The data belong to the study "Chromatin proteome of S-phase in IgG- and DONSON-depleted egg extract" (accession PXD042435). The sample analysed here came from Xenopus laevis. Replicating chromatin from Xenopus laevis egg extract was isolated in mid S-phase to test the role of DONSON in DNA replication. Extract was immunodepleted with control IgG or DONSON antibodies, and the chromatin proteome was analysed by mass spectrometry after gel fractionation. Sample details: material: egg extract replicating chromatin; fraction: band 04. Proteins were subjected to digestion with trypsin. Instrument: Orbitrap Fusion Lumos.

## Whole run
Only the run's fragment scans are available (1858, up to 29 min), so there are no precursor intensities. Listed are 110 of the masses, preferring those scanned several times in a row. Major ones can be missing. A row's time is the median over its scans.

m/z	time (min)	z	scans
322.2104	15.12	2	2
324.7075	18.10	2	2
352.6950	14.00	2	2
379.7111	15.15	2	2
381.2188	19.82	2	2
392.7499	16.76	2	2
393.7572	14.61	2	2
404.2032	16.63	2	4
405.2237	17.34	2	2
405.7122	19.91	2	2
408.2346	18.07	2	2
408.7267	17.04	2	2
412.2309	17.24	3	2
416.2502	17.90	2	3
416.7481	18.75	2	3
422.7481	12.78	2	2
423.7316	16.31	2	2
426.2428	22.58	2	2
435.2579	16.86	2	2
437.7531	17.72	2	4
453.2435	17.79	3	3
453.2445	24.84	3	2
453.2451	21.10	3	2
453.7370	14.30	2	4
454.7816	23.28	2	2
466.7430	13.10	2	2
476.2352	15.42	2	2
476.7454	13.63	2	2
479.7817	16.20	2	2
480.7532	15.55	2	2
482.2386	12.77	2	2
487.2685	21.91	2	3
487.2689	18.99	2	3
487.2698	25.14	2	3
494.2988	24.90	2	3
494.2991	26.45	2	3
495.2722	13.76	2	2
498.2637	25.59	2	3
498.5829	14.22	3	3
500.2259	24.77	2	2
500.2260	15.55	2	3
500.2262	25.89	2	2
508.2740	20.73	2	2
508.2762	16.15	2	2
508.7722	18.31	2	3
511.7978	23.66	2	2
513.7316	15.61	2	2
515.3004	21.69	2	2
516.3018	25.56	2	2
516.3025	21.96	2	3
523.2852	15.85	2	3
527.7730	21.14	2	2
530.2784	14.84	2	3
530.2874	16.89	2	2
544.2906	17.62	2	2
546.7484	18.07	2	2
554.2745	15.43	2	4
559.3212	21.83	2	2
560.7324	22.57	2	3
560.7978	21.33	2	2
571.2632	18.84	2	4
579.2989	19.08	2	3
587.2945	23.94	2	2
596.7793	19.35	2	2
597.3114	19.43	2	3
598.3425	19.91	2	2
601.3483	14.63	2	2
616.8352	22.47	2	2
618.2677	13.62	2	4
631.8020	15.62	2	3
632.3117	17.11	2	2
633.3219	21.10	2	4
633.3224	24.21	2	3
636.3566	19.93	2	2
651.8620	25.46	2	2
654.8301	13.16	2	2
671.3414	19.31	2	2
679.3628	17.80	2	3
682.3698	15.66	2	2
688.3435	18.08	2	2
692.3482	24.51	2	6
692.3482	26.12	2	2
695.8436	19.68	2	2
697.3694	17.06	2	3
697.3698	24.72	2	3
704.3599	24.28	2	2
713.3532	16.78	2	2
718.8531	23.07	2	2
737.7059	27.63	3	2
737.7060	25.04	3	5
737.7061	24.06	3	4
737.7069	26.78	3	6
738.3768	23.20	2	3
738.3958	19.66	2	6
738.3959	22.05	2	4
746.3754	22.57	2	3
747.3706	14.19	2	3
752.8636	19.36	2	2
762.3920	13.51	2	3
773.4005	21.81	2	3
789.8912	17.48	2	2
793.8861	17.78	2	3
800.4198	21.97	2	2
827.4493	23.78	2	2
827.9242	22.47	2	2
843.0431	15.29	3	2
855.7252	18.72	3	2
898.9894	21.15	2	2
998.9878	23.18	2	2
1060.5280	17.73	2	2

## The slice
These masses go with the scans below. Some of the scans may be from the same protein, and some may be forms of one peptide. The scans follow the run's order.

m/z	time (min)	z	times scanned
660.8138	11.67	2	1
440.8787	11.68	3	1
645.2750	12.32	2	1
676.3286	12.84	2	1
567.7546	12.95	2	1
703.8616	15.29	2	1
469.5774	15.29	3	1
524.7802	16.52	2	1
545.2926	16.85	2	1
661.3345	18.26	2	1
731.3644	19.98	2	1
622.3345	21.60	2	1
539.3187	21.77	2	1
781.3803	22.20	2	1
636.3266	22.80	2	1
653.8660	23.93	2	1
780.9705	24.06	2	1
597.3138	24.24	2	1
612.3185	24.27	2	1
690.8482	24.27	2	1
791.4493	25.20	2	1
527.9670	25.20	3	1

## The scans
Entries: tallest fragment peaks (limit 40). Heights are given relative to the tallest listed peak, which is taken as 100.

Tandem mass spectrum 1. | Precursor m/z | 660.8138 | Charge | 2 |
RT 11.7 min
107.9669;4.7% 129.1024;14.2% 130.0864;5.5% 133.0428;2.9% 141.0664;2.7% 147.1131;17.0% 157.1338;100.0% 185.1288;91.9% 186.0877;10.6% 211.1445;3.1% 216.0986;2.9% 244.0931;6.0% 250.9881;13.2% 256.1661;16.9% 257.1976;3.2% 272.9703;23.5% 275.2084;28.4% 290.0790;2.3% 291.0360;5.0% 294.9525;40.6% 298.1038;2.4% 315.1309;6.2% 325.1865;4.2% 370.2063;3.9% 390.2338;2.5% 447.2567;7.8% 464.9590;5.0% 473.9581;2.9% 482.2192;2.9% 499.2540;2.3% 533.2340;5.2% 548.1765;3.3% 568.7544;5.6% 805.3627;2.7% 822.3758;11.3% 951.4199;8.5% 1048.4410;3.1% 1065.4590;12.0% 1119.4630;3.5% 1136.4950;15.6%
Candidate: ALANEC[+57.0215]SQGDKK, 99%
Protein: ATPase family, AAA domain containing 2B L homeolog isoform X1 (atad2b.L, A0A1L8GBQ6)
Fragment matches: 129.1024 is y1-H2O, 130.0864 is y1-NH3, 133.0428 is immonium C(cam), 147.1131 is y1, 157.1338 is a2, 185.1288 is b2, 186.0877 is internal AN, 216.0986 is internal SQ, 244.0931 is internal NE, 256.1661 is b3, 257.1976 is y2-H2O, 275.2084 is y2, 290.0790 is internal EC[+57.0215], 315.1309 is internal ANE, 370.2063 is b4, 390.2338 is y3, 447.2567 is y4, 482.2192 is b5-NH3, 499.2540 is b5, 533.2340 is y9 2+, 568.7544 is y10 2+, 805.3627 is y7-NH3, 822.3758 is y7, 951.4199 is y8, 1048.4410 is y9-NH3, 1065.4590 is y9, 1119.4630 is y10-NH3, 1136.4950 is y10

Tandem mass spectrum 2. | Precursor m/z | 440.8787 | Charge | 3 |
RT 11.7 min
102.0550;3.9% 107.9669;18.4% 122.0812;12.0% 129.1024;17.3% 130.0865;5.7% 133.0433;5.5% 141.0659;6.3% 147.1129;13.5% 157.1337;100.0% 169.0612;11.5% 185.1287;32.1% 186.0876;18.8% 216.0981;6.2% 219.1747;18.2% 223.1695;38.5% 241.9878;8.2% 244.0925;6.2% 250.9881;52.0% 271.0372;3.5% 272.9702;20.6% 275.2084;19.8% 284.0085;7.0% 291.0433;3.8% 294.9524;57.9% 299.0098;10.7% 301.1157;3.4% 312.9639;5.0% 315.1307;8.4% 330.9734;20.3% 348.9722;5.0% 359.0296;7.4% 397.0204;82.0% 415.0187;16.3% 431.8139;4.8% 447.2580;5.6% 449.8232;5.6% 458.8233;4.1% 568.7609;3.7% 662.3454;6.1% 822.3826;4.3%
Same neutral mass as scan 1, in a different charge state and at about the same time. Shared peaks include scan 1's b2, y1, y2, y4, y7 and y10 2+.
Candidate: ALANEC[+57.0215]SQGDKK, 99%
Protein: ATPase family, AAA domain containing 2B L homeolog isoform X1 (atad2b.L, A0A1L8GBQ6)
Fragment matches: 102.0550 is immonium E, 129.1024 is y1-H2O, 130.0865 is y1-NH3, 133.0433 is immonium C(cam), 147.1129 is y1, 157.1337 is a2, 185.1287 is b2, 275.2084 is y2, 301.1157 is internal QGD, 315.1307 is internal ANE, 447.2580 is y4, 568.7609 is y10 2+, 662.3454 is y6, 822.3826 is y7

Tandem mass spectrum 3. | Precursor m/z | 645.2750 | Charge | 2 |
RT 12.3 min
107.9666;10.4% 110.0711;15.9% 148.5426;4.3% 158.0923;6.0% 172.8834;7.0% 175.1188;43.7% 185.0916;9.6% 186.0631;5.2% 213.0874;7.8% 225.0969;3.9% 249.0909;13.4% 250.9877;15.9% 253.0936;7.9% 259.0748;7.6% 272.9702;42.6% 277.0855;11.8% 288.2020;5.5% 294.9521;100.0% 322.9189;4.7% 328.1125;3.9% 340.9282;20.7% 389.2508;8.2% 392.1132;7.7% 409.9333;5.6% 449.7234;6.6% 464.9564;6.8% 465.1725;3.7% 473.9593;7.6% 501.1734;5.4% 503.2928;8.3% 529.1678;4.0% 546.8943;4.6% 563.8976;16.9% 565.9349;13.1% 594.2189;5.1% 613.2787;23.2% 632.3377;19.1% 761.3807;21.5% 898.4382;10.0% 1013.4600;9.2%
Candidate: M[+15.9949]EDHEENTLR, 99%
Protein: ATPase family, AAA domain containing 2B L homeolog isoform X1 (atad2b.L, A0A1L8GBQ6)
Fragment matches: 110.0711 is immonium H, 158.0923 is y1-NH3, 175.1188 is y1, 213.0874 is b2-CH4SO, 249.0909 is a2, 259.0748 is b2-H2O, 277.0855 is b2, 288.2020 is y2, 328.1125 is b3-CH4SO, 389.2508 is y3, 392.1132 is b3, 449.7234 is y7 2+, 465.1725 is b4-CH4SO, 501.1734 is a4, 503.2928 is y4, 529.1678 is b4, 594.2189 is b5-CH4SO, 613.2787 is parent-CH4SO 2+, 632.3377 is y5, 761.3807 is y6, 898.4382 is y7, 1013.4600 is y8

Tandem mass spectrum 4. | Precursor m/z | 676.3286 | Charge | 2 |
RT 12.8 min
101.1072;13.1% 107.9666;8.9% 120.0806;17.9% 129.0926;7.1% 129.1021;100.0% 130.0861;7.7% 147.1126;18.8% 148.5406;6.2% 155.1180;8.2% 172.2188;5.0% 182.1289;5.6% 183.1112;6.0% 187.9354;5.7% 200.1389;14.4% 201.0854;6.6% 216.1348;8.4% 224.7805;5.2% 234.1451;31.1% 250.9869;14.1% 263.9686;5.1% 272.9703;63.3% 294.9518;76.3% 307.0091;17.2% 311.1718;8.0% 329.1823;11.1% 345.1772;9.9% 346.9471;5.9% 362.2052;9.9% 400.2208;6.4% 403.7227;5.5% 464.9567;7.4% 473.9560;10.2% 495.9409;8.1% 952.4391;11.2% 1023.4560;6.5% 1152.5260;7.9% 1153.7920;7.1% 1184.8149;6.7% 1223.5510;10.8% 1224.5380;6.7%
Candidate: KAEAGAEEGFQSK, 99%
Protein: ATPase family, AAA domain containing 2B L homeolog isoform X1 (atad2b.L, A0A1L8GBQ6)
Fragment matches: 101.1072 is a1, 120.0806 is immonium F, 129.1021 is y1-H2O, 130.0861 is y1-NH3, 147.1126 is y1, 182.1289 is b2-H2O, 183.1112 is b2-NH3, 200.1389 is b2, 216.1348 is y2-H2O, 234.1451 is y2, 311.1718 is b3-H2O, 329.1823 is b3, 345.1772 is y3-NH3, 362.2052 is y3, 400.2208 is b4, 952.4391 is y9, 1023.4560 is y10, 1152.5260 is y11, 1223.5510 is y12

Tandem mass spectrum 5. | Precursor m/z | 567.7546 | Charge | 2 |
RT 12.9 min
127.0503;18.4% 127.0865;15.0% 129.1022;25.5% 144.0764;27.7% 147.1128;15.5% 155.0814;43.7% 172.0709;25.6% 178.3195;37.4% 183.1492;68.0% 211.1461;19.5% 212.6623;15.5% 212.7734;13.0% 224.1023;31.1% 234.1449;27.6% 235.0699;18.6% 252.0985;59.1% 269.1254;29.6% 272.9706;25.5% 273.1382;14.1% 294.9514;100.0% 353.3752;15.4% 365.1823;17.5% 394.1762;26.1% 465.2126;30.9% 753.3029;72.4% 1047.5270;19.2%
Candidate: NGPIC[+57.0215]QAC[+57.0215]SK, 99%
Protein: DNA polymerase alpha catalytic subunit (pola1, Q9DE46)
Fragment matches: 127.0865 is internal GP-CO, 129.1022 is y1-H2O, 144.0764 is a2, 147.1128 is y1, 155.0814 is internal GP, 172.0709 is b2, 183.1492 is internal PI-CO, 211.1461 is internal PI, 234.1449 is y2, 252.0985 is b3-NH3, 269.1254 is b3, 365.1823 is b4-NH3, 394.1762 is y3, 465.2126 is y4, 753.3029 is y6

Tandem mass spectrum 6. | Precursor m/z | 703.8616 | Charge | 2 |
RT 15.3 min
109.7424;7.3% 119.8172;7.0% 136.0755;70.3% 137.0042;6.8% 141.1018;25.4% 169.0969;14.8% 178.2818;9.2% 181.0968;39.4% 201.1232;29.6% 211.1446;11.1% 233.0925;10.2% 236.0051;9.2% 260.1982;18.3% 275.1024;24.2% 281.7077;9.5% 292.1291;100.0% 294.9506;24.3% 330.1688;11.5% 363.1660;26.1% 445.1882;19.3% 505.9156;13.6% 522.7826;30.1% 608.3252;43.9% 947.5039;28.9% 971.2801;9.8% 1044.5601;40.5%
Candidate: YQAPPIEPAHQR, 90%
Protein: ATPase family, AAA domain containing 2B L homeolog isoform X1 (atad2b.L, A0A1L8GBQ6)
Fragment matches: 136.0755 is immonium Y, 141.1018 is internal AP-CO, 169.0969 is internal AP, 211.1446 is internal PI, 275.1024 is b2-NH3, 292.1291 is b2, 363.1660 is b3, 522.7826 is y9 2+, 608.3252 is y5, 947.5039 is y8, 1044.5601 is y9

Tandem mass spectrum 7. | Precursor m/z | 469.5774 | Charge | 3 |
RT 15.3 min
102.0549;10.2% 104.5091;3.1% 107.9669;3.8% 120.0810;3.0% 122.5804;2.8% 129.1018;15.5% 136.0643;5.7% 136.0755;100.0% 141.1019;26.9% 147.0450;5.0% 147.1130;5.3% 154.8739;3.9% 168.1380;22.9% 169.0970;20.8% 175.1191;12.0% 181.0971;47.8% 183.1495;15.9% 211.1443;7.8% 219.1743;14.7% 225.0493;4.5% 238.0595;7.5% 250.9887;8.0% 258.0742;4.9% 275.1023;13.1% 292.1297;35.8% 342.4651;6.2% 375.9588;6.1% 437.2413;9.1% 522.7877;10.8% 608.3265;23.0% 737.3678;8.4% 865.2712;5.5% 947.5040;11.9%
Same neutral mass as scan 6, at another charge and at about the same time. The peaks in common include scan 6's b2, y5, y8 and y9 2+.
Candidate: YQAPPIEPAHQR, 99%
Protein: ATPase family, AAA domain containing 2B L homeolog isoform X1 (atad2b.L, A0A1L8GBQ6)
Fragment matches: 102.0549 is immonium E, 136.0755 is immonium Y, 141.1019 is internal AP-CO, 169.0970 is internal AP, 175.1191 is y1, 183.1495 is internal PI-CO, 211.1443 is internal PI, 275.1023 is b2-NH3, 292.1297 is b2, 437.2413 is internal PPIE, 522.7877 is y9 2+, 608.3265 is y5, 737.3678 is y6, 947.5040 is y8

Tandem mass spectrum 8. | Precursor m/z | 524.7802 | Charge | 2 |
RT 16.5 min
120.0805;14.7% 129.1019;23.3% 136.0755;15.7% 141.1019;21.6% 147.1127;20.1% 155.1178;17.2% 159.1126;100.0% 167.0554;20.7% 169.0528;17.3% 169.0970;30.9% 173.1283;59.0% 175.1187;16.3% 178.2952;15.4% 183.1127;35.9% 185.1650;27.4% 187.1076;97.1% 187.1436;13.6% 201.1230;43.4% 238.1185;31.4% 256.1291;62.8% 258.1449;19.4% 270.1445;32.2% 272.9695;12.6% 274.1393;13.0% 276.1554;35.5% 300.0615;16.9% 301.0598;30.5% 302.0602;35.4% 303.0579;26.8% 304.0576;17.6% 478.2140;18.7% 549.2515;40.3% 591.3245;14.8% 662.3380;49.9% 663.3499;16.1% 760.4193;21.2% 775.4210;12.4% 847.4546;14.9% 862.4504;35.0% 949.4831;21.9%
Candidate: VSSLLASDEK, 99%
Protein: a variant or close relative of ATPase family, AAA domain containing 2B L homeolog isoform X1 (atad2b.L, A0A1L8GBQ6)
Fragment matches: 129.1019 is y1-H2O, 147.1127 is y1, 159.1126 is a2, 169.0970 is b2-H2O, 173.1283 is internal SL-CO, 183.1127 is internal SL-H2O, 187.1076 is b2, 201.1230 is internal SL, 256.1291 is b3-H2O, 258.1449 is y2-H2O, 274.1393 is b3, 276.1554 is y2, 478.2140 is y4, 549.2515 is y5, 662.3380 is y6, 775.4210 is y7, 862.4504 is y8, 949.4831 is y9

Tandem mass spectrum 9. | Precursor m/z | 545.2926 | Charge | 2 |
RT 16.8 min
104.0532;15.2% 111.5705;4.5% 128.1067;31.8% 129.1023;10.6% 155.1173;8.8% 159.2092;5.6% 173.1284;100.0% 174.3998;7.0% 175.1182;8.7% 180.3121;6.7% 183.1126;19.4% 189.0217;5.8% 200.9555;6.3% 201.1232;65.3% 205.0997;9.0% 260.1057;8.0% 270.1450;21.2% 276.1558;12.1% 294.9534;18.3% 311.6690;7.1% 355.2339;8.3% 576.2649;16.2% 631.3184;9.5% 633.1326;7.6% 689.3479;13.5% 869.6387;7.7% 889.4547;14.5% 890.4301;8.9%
Candidate: VTSLLANDEK, 90%
Protein: ATPase family, AAA domain containing 2B L homeolog isoform X1 (atad2b.L, A0A1L8GBQ6)
Fragment matches: 129.1023 is y1-H2O, 173.1284 is a2, 183.1126 is b2-H2O, 201.1232 is b2, 270.1450 is b3-H2O, 276.1558 is y2, 576.2649 is y5, 689.3479 is y6, 889.4547 is y8

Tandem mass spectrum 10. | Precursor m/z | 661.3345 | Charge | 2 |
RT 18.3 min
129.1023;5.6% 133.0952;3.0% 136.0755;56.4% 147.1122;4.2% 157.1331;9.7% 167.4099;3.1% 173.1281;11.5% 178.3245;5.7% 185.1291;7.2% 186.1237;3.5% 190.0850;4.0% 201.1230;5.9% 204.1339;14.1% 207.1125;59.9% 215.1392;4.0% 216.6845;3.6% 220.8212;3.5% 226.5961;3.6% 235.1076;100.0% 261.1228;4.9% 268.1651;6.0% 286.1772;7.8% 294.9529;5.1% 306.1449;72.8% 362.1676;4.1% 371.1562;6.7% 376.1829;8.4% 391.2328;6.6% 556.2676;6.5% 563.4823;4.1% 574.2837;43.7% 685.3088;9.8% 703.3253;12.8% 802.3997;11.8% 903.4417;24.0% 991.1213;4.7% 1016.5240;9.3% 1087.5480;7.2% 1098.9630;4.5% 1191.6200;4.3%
Candidate: YAALTVEPTGDGK, 99%
Protein: DNA polymerase alpha catalytic subunit (pola1, Q9DE46)
Fragment matches: 129.1023 is y1-H2O, 136.0755 is immonium Y, 147.1122 is y1, 157.1331 is internal AL-CO, 173.1281 is internal TV-CO, 185.1291 is internal AL, 186.1237 is y2-H2O, 201.1230 is internal TV, 204.1339 is y2, 207.1125 is a2, 215.1392 is internal LT, 235.1076 is b2, 268.1651 is internal ALT-H2O, 286.1772 is internal ALT, 306.1449 is b3, 371.1562 is internal PTGD, 376.1829 is y4, 556.2676 is y6-H2O, 574.2837 is y6, 685.3088 is y7-H2O, 703.3253 is y7, 802.3997 is y8, 903.4417 is y9, 1016.5240 is y10

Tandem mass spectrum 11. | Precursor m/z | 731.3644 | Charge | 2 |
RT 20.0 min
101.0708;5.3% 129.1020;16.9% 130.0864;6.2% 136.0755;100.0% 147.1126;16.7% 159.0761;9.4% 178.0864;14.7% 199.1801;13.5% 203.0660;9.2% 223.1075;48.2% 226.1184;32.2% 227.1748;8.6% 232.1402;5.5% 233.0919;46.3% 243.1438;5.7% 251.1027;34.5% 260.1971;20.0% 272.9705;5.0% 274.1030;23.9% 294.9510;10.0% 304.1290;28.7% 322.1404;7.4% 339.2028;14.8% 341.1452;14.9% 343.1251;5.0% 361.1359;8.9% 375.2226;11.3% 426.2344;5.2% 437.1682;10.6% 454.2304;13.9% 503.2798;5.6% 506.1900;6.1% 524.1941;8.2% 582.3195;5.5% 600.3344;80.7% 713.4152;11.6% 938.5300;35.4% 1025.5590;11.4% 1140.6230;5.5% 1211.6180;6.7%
Candidate: YSADSPQLPQDLK, 99%
Protein: DNA polymerase alpha catalytic subunit (pola1, Q9DE46)
Fragment matches: 101.0708 is immonium Q, 129.1020 is y1-H2O, 130.0864 is y1-NH3, 136.0755 is immonium Y, 147.1126 is y1, 159.0761 is internal SA, 203.0660 is internal DS, 223.1075 is a2, 226.1184 is internal PQ, 233.0919 is b2-H2O, 251.1027 is b2, 260.1971 is y2, 274.1030 is internal SAD, 304.1290 is b3-H2O, 322.1404 is b3, 339.2028 is internal PQL, 341.1452 is internal PQD, 361.1359 is internal SADS, 375.2226 is y3, 426.2344 is internal SPQL, 437.1682 is b4, 454.2304 is internal LPQD, 503.2798 is y4, 506.1900 is b5-H2O, 524.1941 is b5, 582.3195 is y5-H2O, 600.3344 is y5, 713.4152 is y6, 938.5300 is y8, 1025.5590 is y9, 1211.6180 is y11

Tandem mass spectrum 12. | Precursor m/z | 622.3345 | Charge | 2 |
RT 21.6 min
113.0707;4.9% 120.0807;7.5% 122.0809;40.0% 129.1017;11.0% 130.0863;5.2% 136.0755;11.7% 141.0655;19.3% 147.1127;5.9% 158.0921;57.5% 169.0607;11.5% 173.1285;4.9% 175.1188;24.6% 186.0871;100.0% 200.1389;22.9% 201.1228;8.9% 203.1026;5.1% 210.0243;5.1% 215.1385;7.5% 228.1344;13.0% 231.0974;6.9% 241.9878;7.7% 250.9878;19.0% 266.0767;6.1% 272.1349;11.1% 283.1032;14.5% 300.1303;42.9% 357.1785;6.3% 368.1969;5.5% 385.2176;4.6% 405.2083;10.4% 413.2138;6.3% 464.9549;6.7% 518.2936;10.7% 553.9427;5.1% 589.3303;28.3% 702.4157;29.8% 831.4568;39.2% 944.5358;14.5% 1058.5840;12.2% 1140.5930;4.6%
Candidate: NANIEIALTER, 99%
Protein: DNA polymerase alpha catalytic subunit (pola1, Q9DE46)
Fragment matches: 158.0921 is a2, 169.0607 is b2-NH3, 175.1188 is y1, 186.0871 is b2, 200.1389 is internal NI-CO, 203.1026 is internal TE-CO, 215.1385 is internal LT, 228.1344 is internal NI, 231.0974 is internal TE, 272.1349 is a3, 283.1032 is b3-NH3, 300.1303 is b3, 357.1785 is internal NIE, 385.2176 is a4, 405.2083 is y3, 413.2138 is b4, 518.2936 is y4, 589.3303 is y5, 702.4157 is y6, 831.4568 is y7, 944.5358 is y8, 1058.5840 is y9

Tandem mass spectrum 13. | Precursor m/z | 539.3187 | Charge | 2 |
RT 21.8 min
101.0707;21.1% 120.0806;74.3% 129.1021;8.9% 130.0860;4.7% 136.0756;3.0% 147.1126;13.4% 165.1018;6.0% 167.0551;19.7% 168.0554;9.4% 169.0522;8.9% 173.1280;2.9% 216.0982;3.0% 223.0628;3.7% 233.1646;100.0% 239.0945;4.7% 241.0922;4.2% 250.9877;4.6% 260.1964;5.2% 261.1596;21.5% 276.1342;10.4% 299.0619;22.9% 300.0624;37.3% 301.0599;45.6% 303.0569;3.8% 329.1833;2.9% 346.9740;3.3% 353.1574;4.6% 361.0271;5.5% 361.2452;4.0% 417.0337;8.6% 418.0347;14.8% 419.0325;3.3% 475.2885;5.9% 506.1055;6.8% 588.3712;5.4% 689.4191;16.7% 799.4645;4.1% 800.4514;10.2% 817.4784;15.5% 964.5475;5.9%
Candidate: LFQTLNTIK, 99%
Protein: DNA polymerase alpha catalytic subunit (pola1, Q9DE46)
Fragment matches: 101.0707 is immonium Q, 120.0806 is immonium F, 129.1021 is y1-H2O, 130.0860 is y1-NH3, 147.1126 is y1, 216.0982 is internal NT, 233.1646 is a2, 260.1964 is y2, 261.1596 is b2, 276.1342 is internal FQ, 329.1833 is internal TLN, 361.2452 is y3, 475.2885 is y4, 588.3712 is y5, 689.4191 is y6, 799.4645 is y7-H2O, 800.4514 is y7-NH3, 817.4784 is y7, 964.5475 is y8

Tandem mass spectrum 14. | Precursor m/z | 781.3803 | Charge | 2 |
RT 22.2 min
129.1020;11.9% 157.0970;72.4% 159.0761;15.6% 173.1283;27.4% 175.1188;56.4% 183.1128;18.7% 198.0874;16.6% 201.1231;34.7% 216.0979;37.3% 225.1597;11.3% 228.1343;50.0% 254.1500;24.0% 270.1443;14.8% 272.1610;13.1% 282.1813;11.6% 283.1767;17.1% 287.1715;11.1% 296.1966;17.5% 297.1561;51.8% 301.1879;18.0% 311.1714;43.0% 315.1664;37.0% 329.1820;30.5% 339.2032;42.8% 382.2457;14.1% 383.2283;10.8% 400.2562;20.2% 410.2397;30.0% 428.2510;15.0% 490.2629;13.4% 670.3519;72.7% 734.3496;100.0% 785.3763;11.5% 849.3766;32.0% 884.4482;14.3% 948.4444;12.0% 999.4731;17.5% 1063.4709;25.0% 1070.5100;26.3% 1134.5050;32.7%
Candidate: VGASLADVDPM[+15.9949]SLDR, 99%
Protein: ATPase family, AAA domain containing 2B L homeolog isoform X1 (atad2b.L, A0A1L8GBQ6)
Fragment matches: 129.1020 is a2, 157.0970 is b2, 159.0761 is internal AS, 173.1283 is internal SL-CO, 175.1188 is y1, 183.1128 is internal SL-H2O, 198.0874 is internal GAS-H2O, 201.1231 is internal SL, 216.0979 is internal GAS, 228.1343 is b3, 254.1500 is internal ASL-H2O, 272.1610 is internal ASL, 287.1715 is a4, 297.1561 is b4-H2O, 315.1664 is b4, 329.1820 is internal GASL, 400.2562 is a5, 410.2397 is b5-H2O, 428.2510 is b5, 490.2629 is y4, 670.3519 is y6-CH4SO, 734.3496 is y6, 785.3763 is y7-CH4SO, 849.3766 is y7, 884.4482 is y8-CH4SO, 948.4444 is y8, 999.4731 is y9-CH4SO, 1063.4709 is y9, 1070.5100 is y10-CH4SO, 1134.5050 is y10

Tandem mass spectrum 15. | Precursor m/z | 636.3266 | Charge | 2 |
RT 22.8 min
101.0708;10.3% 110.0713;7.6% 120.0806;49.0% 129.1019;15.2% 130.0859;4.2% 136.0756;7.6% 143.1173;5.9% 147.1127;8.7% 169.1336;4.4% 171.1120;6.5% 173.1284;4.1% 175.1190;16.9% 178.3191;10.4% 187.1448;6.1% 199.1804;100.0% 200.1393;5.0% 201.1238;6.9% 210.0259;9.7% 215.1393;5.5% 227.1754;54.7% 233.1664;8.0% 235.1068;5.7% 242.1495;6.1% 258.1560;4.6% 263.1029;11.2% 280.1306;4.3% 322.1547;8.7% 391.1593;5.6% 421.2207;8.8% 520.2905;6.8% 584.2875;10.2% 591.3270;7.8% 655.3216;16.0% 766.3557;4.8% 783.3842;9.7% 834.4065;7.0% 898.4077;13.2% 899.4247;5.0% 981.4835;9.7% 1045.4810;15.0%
Candidate: LLFDQAYVM[+15.9949]R, 99%
Protein: ATPase family, AAA domain containing 2B L homeolog isoform X1 (atad2b.L, A0A1L8GBQ6)
Fragment matches: 101.0708 is immonium Q, 120.0806 is immonium F, 136.0756 is immonium Y, 175.1190 is y1, 199.1804 is a2, 227.1754 is b2, 235.1068 is internal AY, 258.1560 is y2-CH4SO, 263.1029 is internal FD, 322.1547 is y2, 391.1593 is internal FDQ, 421.2207 is y3, 520.2905 is y4-CH4SO, 584.2875 is y4, 591.3270 is y5-CH4SO, 655.3216 is y5, 766.3557 is y6-NH3, 783.3842 is y6, 834.4065 is b7-NH3, 898.4077 is y7, 981.4835 is y8-CH4SO, 1045.4810 is y8

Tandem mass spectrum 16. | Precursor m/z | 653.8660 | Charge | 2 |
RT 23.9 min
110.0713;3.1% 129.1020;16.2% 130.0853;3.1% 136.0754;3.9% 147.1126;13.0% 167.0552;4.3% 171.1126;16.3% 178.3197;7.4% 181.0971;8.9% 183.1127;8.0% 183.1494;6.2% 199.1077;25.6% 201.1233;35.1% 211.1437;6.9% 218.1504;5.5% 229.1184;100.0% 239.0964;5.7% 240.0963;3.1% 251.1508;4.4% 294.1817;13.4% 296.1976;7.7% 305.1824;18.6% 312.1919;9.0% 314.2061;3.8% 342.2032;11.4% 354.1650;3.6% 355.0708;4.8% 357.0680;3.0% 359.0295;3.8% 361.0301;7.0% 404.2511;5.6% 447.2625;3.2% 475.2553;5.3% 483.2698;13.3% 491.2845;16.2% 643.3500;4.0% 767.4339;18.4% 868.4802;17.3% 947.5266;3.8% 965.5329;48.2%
Candidate: LDLPTLYSVSAK, 99%
Protein: ATPase family, AAA domain containing 2B L homeolog isoform X1 (atad2b.L, A0A1L8GBQ6)
Fragment matches: 129.1020 is y1-H2O, 130.0853 is y1-NH3, 136.0754 is immonium Y, 147.1126 is y1, 171.1126 is internal PT-CO, 181.0971 is internal PT-H2O, 183.1494 is internal LP-CO, 199.1077 is internal PT, 201.1233 is a2, 211.1437 is internal LP, 218.1504 is y2, 229.1184 is b2, 294.1817 is internal LPT-H2O, 305.1824 is y3, 312.1919 is internal LPT, 314.2061 is a3, 342.2032 is b3, 404.2511 is y4, 475.2553 is internal PTLY, 483.2698 is y9 2+, 491.2845 is y5, 767.4339 is y7, 868.4802 is y8, 947.5266 is y9-H2O, 965.5329 is y9

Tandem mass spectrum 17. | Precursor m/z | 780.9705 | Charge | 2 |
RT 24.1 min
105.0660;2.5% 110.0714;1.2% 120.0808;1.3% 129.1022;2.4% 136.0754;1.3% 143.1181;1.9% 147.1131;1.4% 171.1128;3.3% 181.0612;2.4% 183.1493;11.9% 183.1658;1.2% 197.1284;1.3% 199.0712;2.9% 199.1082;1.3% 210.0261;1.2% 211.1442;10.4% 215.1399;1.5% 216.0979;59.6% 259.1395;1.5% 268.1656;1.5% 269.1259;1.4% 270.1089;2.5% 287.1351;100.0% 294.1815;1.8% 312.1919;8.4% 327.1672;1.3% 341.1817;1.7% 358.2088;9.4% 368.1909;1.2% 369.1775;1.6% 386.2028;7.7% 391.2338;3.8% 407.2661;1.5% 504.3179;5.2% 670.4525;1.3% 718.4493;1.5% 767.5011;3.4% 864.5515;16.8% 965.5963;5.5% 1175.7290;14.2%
Candidate: SQAVPITPPPVITLK, 99%
Protein: DNA polymerase alpha catalytic subunit (pola1, Q9DE46)
Fragment matches: 129.1022 is y1-H2O, 143.1181 is internal AV-CO, 147.1131 is y1, 171.1128 is internal AV, 183.1493 is internal PI-CO, 197.1284 is internal VP, 199.0712 is b2-NH3, 199.1082 is internal TP, 211.1442 is internal PI, 215.1399 is internal IT, 216.0979 is b2, 259.1395 is a3, 268.1656 is internal AVP, 269.1259 is b3-H2O, 270.1089 is b3-NH3, 287.1351 is b3, 294.1815 is internal PPV, 312.1919 is internal PIT, 358.2088 is a4, 368.1909 is b4-H2O, 369.1775 is b4-NH3, 386.2028 is b4, 391.2338 is internal PPPV, 407.2661 is internal PPVI, 504.3179 is internal PPPVI, 670.4525 is y6, 767.5011 is y7, 864.5515 is y8, 965.5963 is y9, 1175.7290 is y11

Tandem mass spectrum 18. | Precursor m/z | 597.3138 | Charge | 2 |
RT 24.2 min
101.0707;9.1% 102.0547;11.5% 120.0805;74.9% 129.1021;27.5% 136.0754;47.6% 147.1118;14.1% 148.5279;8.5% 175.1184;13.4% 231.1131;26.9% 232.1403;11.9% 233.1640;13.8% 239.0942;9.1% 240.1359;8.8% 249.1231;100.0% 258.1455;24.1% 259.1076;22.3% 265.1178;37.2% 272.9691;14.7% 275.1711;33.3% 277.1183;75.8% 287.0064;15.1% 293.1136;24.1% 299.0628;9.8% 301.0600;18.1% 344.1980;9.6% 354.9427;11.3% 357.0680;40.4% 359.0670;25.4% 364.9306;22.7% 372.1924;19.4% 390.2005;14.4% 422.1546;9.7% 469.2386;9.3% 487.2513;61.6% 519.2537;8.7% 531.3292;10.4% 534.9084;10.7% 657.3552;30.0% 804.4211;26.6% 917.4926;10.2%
Candidate: EFLFGLPDQK, 99%
Protein: ATPase family, AAA domain containing 2B L homeolog isoform X1 (atad2b.L, A0A1L8GBQ6)
Fragment matches: 101.0707 is immonium Q, 102.0547 is a1, 120.0805 is immonium F, 129.1021 is y1-H2O, 147.1118 is y1, 249.1231 is a2, 258.1455 is y2-NH3, 259.1076 is b2-H2O, 275.1711 is y2, 277.1183 is b2, 372.1924 is b3-H2O, 390.2005 is b3, 469.2386 is y4-H2O, 487.2513 is y4, 519.2537 is b4-H2O, 657.3552 is y6, 804.4211 is b7, 917.4926 is y8

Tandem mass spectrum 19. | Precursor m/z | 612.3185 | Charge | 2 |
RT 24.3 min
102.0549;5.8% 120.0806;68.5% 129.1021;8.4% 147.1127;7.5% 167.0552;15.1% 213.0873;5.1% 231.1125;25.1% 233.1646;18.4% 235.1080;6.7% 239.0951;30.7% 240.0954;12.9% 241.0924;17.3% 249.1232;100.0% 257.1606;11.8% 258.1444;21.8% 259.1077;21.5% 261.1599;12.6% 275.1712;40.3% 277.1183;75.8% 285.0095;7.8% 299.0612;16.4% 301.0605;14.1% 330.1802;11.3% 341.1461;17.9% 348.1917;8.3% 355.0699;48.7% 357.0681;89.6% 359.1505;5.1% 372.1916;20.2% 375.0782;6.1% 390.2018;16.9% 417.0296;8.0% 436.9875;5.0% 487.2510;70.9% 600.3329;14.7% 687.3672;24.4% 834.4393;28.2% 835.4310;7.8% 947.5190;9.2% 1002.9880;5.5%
Candidate: EFLFSLPDQK, 99%
Protein: a variant or close relative of ATPase family, AAA domain containing 2B L homeolog isoform X1 (atad2b.L, A0A1L8GBQ6)
Fragment matches: 102.0549 is a1, 120.0806 is immonium F, 129.1021 is y1-H2O, 147.1127 is y1, 213.0873 is internal PD, 233.1646 is internal FL-CO, 235.1080 is internal FS, 249.1232 is a2, 257.1606 is y2-H2O, 258.1444 is y2-NH3, 259.1077 is b2-H2O, 261.1599 is internal FL, 275.1712 is y2, 277.1183 is b2, 330.1802 is internal LFS-H2O, 341.1461 is internal PDQ, 348.1917 is internal LFS, 372.1916 is b3-H2O, 390.2018 is b3, 487.2510 is y4, 600.3329 is y5, 687.3672 is y6, 834.4393 is b7, 947.5190 is y8

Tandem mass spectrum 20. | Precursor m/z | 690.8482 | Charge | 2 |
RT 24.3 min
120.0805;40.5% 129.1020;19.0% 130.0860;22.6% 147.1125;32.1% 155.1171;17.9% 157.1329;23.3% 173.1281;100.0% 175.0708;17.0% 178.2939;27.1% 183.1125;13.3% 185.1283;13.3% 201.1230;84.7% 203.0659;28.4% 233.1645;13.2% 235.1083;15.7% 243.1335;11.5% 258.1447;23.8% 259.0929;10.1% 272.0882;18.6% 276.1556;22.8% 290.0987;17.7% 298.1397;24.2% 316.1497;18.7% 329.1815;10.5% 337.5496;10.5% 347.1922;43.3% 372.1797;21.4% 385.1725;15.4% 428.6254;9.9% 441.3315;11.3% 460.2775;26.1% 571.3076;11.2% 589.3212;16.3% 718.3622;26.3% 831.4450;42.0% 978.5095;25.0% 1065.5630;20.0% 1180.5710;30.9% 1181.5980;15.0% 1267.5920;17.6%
Candidate: LSDSFLEELAEK, 99%
Protein: ATPase family, AAA domain containing 2B L homeolog isoform X1 (atad2b.L, A0A1L8GBQ6)
Fragment matches: 120.0805 is immonium F, 129.1020 is y1-H2O, 130.0860 is y1-NH3, 147.1125 is y1, 157.1329 is internal LA-CO, 173.1281 is a2, 175.0708 is internal SD-CO, 183.1125 is b2-H2O, 185.1283 is internal LA, 201.1230 is b2, 203.0659 is internal SD, 235.1083 is internal SF, 243.1335 is internal LE, 258.1447 is y2-H2O, 259.0929 is internal EE, 272.0882 is internal SDS-H2O, 276.1556 is y2, 290.0987 is internal SDS, 298.1397 is b3-H2O, 316.1497 is b3, 329.1815 is y3-H2O, 347.1922 is y3, 385.1725 is b4-H2O, 460.2775 is y4, 571.3076 is y5-H2O, 589.3212 is y5, 718.3622 is y6, 831.4450 is y7, 978.5095 is y8, 1180.5710 is y10, 1267.5920 is y11

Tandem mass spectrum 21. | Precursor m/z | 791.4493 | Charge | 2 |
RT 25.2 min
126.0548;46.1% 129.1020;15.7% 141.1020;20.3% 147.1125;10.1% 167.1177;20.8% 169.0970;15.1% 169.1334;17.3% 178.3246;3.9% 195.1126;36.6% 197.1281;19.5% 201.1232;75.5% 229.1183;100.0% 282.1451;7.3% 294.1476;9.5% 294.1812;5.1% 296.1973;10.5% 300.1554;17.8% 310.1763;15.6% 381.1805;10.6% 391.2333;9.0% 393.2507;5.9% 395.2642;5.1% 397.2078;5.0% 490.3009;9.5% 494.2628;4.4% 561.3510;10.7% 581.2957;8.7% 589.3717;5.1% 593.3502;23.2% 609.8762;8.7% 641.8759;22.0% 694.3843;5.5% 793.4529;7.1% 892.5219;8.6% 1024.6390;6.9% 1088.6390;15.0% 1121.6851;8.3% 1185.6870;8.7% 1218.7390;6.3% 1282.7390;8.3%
Candidate: DLAPPPVVVLSLSM[+15.9949]K, 99%
Protein: DNA polymerase alpha catalytic subunit (pola1, Q9DE46)
Fragment matches: 129.1020 is y1-H2O, 141.1020 is internal AP-CO, 147.1125 is y1, 167.1177 is internal PP-CO, 169.0970 is internal AP, 169.1334 is internal PV-CO, 195.1126 is internal PP, 197.1281 is internal PV, 201.1232 is a2, 229.1183 is b2, 282.1451 is b3-H2O, 294.1476 is y2, 294.1812 is internal PPV, 296.1973 is internal PVV, 300.1554 is b3, 381.1805 is y3, 391.2333 is internal PPPV, 393.2507 is internal PPVV, 395.2642 is internal PVVV, 397.2078 is b4, 490.3009 is internal PPPVV, 494.2628 is b5, 561.3510 is y11-CH4SO 2+, 581.2957 is y5, 589.3717 is internal PPPVVV, 593.3502 is y11 2+, 609.8762 is y12-CH4SO 2+, 641.8759 is y12 2+, 694.3843 is y6, 793.4529 is y7, 892.5219 is y8, 1024.6390 is y10-CH4SO, 1088.6390 is b11, 1185.6870 is y11, 1218.7390 is y12-CH4SO, 1282.7390 is y12

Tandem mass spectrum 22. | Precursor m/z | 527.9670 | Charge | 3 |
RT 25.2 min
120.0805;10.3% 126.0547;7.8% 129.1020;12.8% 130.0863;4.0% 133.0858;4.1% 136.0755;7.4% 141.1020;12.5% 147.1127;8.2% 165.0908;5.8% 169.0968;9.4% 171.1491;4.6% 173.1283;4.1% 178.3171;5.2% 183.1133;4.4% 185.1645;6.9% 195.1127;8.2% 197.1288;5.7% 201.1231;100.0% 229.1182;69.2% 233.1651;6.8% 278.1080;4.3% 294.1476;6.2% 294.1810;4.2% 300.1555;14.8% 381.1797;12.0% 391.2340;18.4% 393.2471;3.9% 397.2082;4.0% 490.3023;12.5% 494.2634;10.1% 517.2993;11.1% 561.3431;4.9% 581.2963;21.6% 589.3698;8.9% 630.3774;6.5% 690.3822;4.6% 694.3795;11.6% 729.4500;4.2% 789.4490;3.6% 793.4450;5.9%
Same neutral mass as scan 21, at another charge and at about the same time. The peaks in common include that scan's b4, b5, y1, y2, y3, y5, y6 and y7.
Candidate: DLAPPPVVVLSLSM[+15.9949]K, 99%
Protein: DNA polymerase alpha catalytic subunit (pola1, Q9DE46)
Fragment matches: 129.1020 is y1-H2O, 130.0863 is y1-NH3, 141.1020 is internal AP-CO, 147.1127 is y1, 169.0968 is internal AP, 195.1127 is internal PP, 197.1288 is internal PV, 201.1231 is a2, 229.1182 is b2, 294.1476 is y2, 294.1810 is internal PPV, 300.1555 is b3, 381.1797 is y3, 391.2340 is internal PPPV, 393.2471 is internal PPVV, 397.2082 is b4, 490.3023 is internal PPPVV, 494.2634 is b5, 517.2993 is y5-CH4SO, 581.2963 is y5, 589.3698 is internal PPPVVV, 630.3774 is y6-CH4SO, 690.3822 is b7, 694.3795 is y6, 729.4500 is y7-CH4SO, 789.4490 is b8, 793.4450 is y7

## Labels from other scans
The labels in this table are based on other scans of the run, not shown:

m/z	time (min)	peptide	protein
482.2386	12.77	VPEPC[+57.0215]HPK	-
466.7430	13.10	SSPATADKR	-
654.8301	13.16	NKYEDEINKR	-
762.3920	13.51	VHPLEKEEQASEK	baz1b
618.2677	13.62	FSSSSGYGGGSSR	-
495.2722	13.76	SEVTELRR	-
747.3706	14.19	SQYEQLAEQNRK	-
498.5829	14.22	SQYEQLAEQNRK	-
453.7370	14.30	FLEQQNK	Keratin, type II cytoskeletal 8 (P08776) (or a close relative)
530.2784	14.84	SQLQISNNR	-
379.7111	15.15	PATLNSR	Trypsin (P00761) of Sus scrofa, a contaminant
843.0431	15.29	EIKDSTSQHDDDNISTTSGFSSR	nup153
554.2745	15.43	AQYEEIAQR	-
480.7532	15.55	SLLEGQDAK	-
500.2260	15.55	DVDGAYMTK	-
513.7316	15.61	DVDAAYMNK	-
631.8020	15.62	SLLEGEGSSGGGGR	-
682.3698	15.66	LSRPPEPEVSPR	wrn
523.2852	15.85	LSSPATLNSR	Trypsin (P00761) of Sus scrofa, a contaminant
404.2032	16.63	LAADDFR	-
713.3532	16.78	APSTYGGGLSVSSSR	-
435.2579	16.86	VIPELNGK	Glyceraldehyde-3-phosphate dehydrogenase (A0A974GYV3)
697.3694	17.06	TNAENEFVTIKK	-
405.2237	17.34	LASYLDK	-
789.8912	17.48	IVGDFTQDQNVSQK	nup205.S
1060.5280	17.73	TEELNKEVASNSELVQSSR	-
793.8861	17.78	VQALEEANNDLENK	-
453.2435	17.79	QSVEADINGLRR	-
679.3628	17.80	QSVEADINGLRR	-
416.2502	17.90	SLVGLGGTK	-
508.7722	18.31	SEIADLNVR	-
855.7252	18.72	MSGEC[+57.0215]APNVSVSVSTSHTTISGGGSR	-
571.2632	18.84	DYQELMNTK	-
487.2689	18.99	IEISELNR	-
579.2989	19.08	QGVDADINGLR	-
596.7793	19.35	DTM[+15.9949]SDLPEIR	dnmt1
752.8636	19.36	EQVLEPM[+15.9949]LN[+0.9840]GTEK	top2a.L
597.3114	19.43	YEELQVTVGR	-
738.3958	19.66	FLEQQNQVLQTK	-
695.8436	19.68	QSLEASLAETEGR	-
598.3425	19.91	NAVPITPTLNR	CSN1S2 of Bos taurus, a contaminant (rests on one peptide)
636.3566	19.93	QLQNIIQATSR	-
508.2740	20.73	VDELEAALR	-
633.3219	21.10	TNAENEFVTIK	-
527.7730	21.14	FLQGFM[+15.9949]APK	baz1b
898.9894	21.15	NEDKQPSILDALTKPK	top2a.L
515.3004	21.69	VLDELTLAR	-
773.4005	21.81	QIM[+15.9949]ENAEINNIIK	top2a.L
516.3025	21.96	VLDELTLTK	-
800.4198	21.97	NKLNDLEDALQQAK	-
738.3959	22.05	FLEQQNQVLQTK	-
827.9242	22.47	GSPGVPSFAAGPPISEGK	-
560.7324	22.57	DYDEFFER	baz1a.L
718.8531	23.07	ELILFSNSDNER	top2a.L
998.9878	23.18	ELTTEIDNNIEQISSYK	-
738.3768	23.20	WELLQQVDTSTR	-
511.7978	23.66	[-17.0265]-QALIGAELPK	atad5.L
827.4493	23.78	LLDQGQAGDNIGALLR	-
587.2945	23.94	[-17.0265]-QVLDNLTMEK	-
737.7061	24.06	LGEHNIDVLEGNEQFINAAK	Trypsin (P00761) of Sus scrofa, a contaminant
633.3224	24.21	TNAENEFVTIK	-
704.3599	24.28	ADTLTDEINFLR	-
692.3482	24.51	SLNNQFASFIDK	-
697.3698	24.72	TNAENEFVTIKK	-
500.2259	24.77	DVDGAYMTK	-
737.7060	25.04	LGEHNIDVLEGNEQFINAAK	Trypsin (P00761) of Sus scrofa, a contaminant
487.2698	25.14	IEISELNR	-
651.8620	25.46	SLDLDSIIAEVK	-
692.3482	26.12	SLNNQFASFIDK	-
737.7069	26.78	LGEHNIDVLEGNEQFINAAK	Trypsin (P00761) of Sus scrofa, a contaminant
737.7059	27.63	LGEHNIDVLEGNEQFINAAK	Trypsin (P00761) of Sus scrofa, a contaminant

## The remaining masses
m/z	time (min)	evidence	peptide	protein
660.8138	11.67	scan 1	ALANEC[+57.0215]SQGDKK	atad2b.L
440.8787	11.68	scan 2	ALANEC[+57.0215]SQGDKK	atad2b.L
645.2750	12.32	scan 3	M[+15.9949]EDHEENTLR	atad2b.L
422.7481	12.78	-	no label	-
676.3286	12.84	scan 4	KAEAGAEEGFQSK	atad2b.L
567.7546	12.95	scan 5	NGPIC[+57.0215]QAC[+57.0215]SK	pola1
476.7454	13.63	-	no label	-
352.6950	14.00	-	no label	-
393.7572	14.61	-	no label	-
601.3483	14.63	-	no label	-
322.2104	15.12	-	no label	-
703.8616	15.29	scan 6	YQAPPIEPAHQR	atad2b.L
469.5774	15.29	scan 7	YQAPPIEPAHQR	atad2b.L
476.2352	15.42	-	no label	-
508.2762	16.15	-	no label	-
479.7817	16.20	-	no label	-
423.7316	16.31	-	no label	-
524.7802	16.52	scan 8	VSSLLASDEK	a variant or close relative of atad2b.L
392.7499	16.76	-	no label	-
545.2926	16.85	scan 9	VTSLLANDEK	atad2b.L
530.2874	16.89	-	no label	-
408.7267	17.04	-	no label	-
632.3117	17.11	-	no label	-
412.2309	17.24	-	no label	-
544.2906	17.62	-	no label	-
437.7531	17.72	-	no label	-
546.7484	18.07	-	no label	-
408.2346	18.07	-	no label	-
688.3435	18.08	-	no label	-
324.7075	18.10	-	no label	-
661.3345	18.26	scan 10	YAALTVEPTGDGK	pola1
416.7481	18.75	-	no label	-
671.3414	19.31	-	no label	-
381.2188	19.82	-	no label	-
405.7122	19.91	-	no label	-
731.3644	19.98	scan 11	YSADSPQLPQDLK	pola1
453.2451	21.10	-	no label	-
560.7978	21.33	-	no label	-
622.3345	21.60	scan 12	NANIEIALTER	pola1
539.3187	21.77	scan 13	LFQTLNTIK	pola1
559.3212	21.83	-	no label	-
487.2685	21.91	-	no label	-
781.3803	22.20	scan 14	VGASLADVDPM[+15.9949]SLDR	atad2b.L
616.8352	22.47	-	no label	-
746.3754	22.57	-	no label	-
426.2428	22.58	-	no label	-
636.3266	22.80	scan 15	LLFDQAYVM[+15.9949]R	atad2b.L
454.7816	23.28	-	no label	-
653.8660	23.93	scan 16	LDLPTLYSVSAK	atad2b.L
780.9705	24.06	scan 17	SQAVPITPPPVITLK	pola1
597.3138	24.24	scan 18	EFLFGLPDQK	atad2b.L
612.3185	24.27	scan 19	EFLFSLPDQK	a variant or close relative of atad2b.L
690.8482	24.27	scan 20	LSDSFLEELAEK	atad2b.L
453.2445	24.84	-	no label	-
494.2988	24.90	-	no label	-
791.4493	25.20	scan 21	DLAPPPVVVLSLSM[+15.9949]K	pola1
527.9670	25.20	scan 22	DLAPPPVVVLSLSM[+15.9949]K	pola1
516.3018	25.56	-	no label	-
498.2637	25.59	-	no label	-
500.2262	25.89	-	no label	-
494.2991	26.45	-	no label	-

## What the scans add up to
- Scans 1, 2, 3, 4, 6, 7, 8, 9, 14, 15, 16, 18, 19 and 20: 12 peptides of ATPase family, AAA domain containing 2B L homeolog isoform X1 (atad2b.L, A0A1L8GBQ6) or of its close relatives.
- Scans 5, 10, 11, 12, 13, 17, 21 and 22: 7 peptides of DNA polymerase alpha catalytic subunit (pola1, Q9DE46). These scans cover residues 157-171, 457-469, 531-545, 606-616, 1051-1063, 1364-1373 and 1450-1458 of its 1458 residues.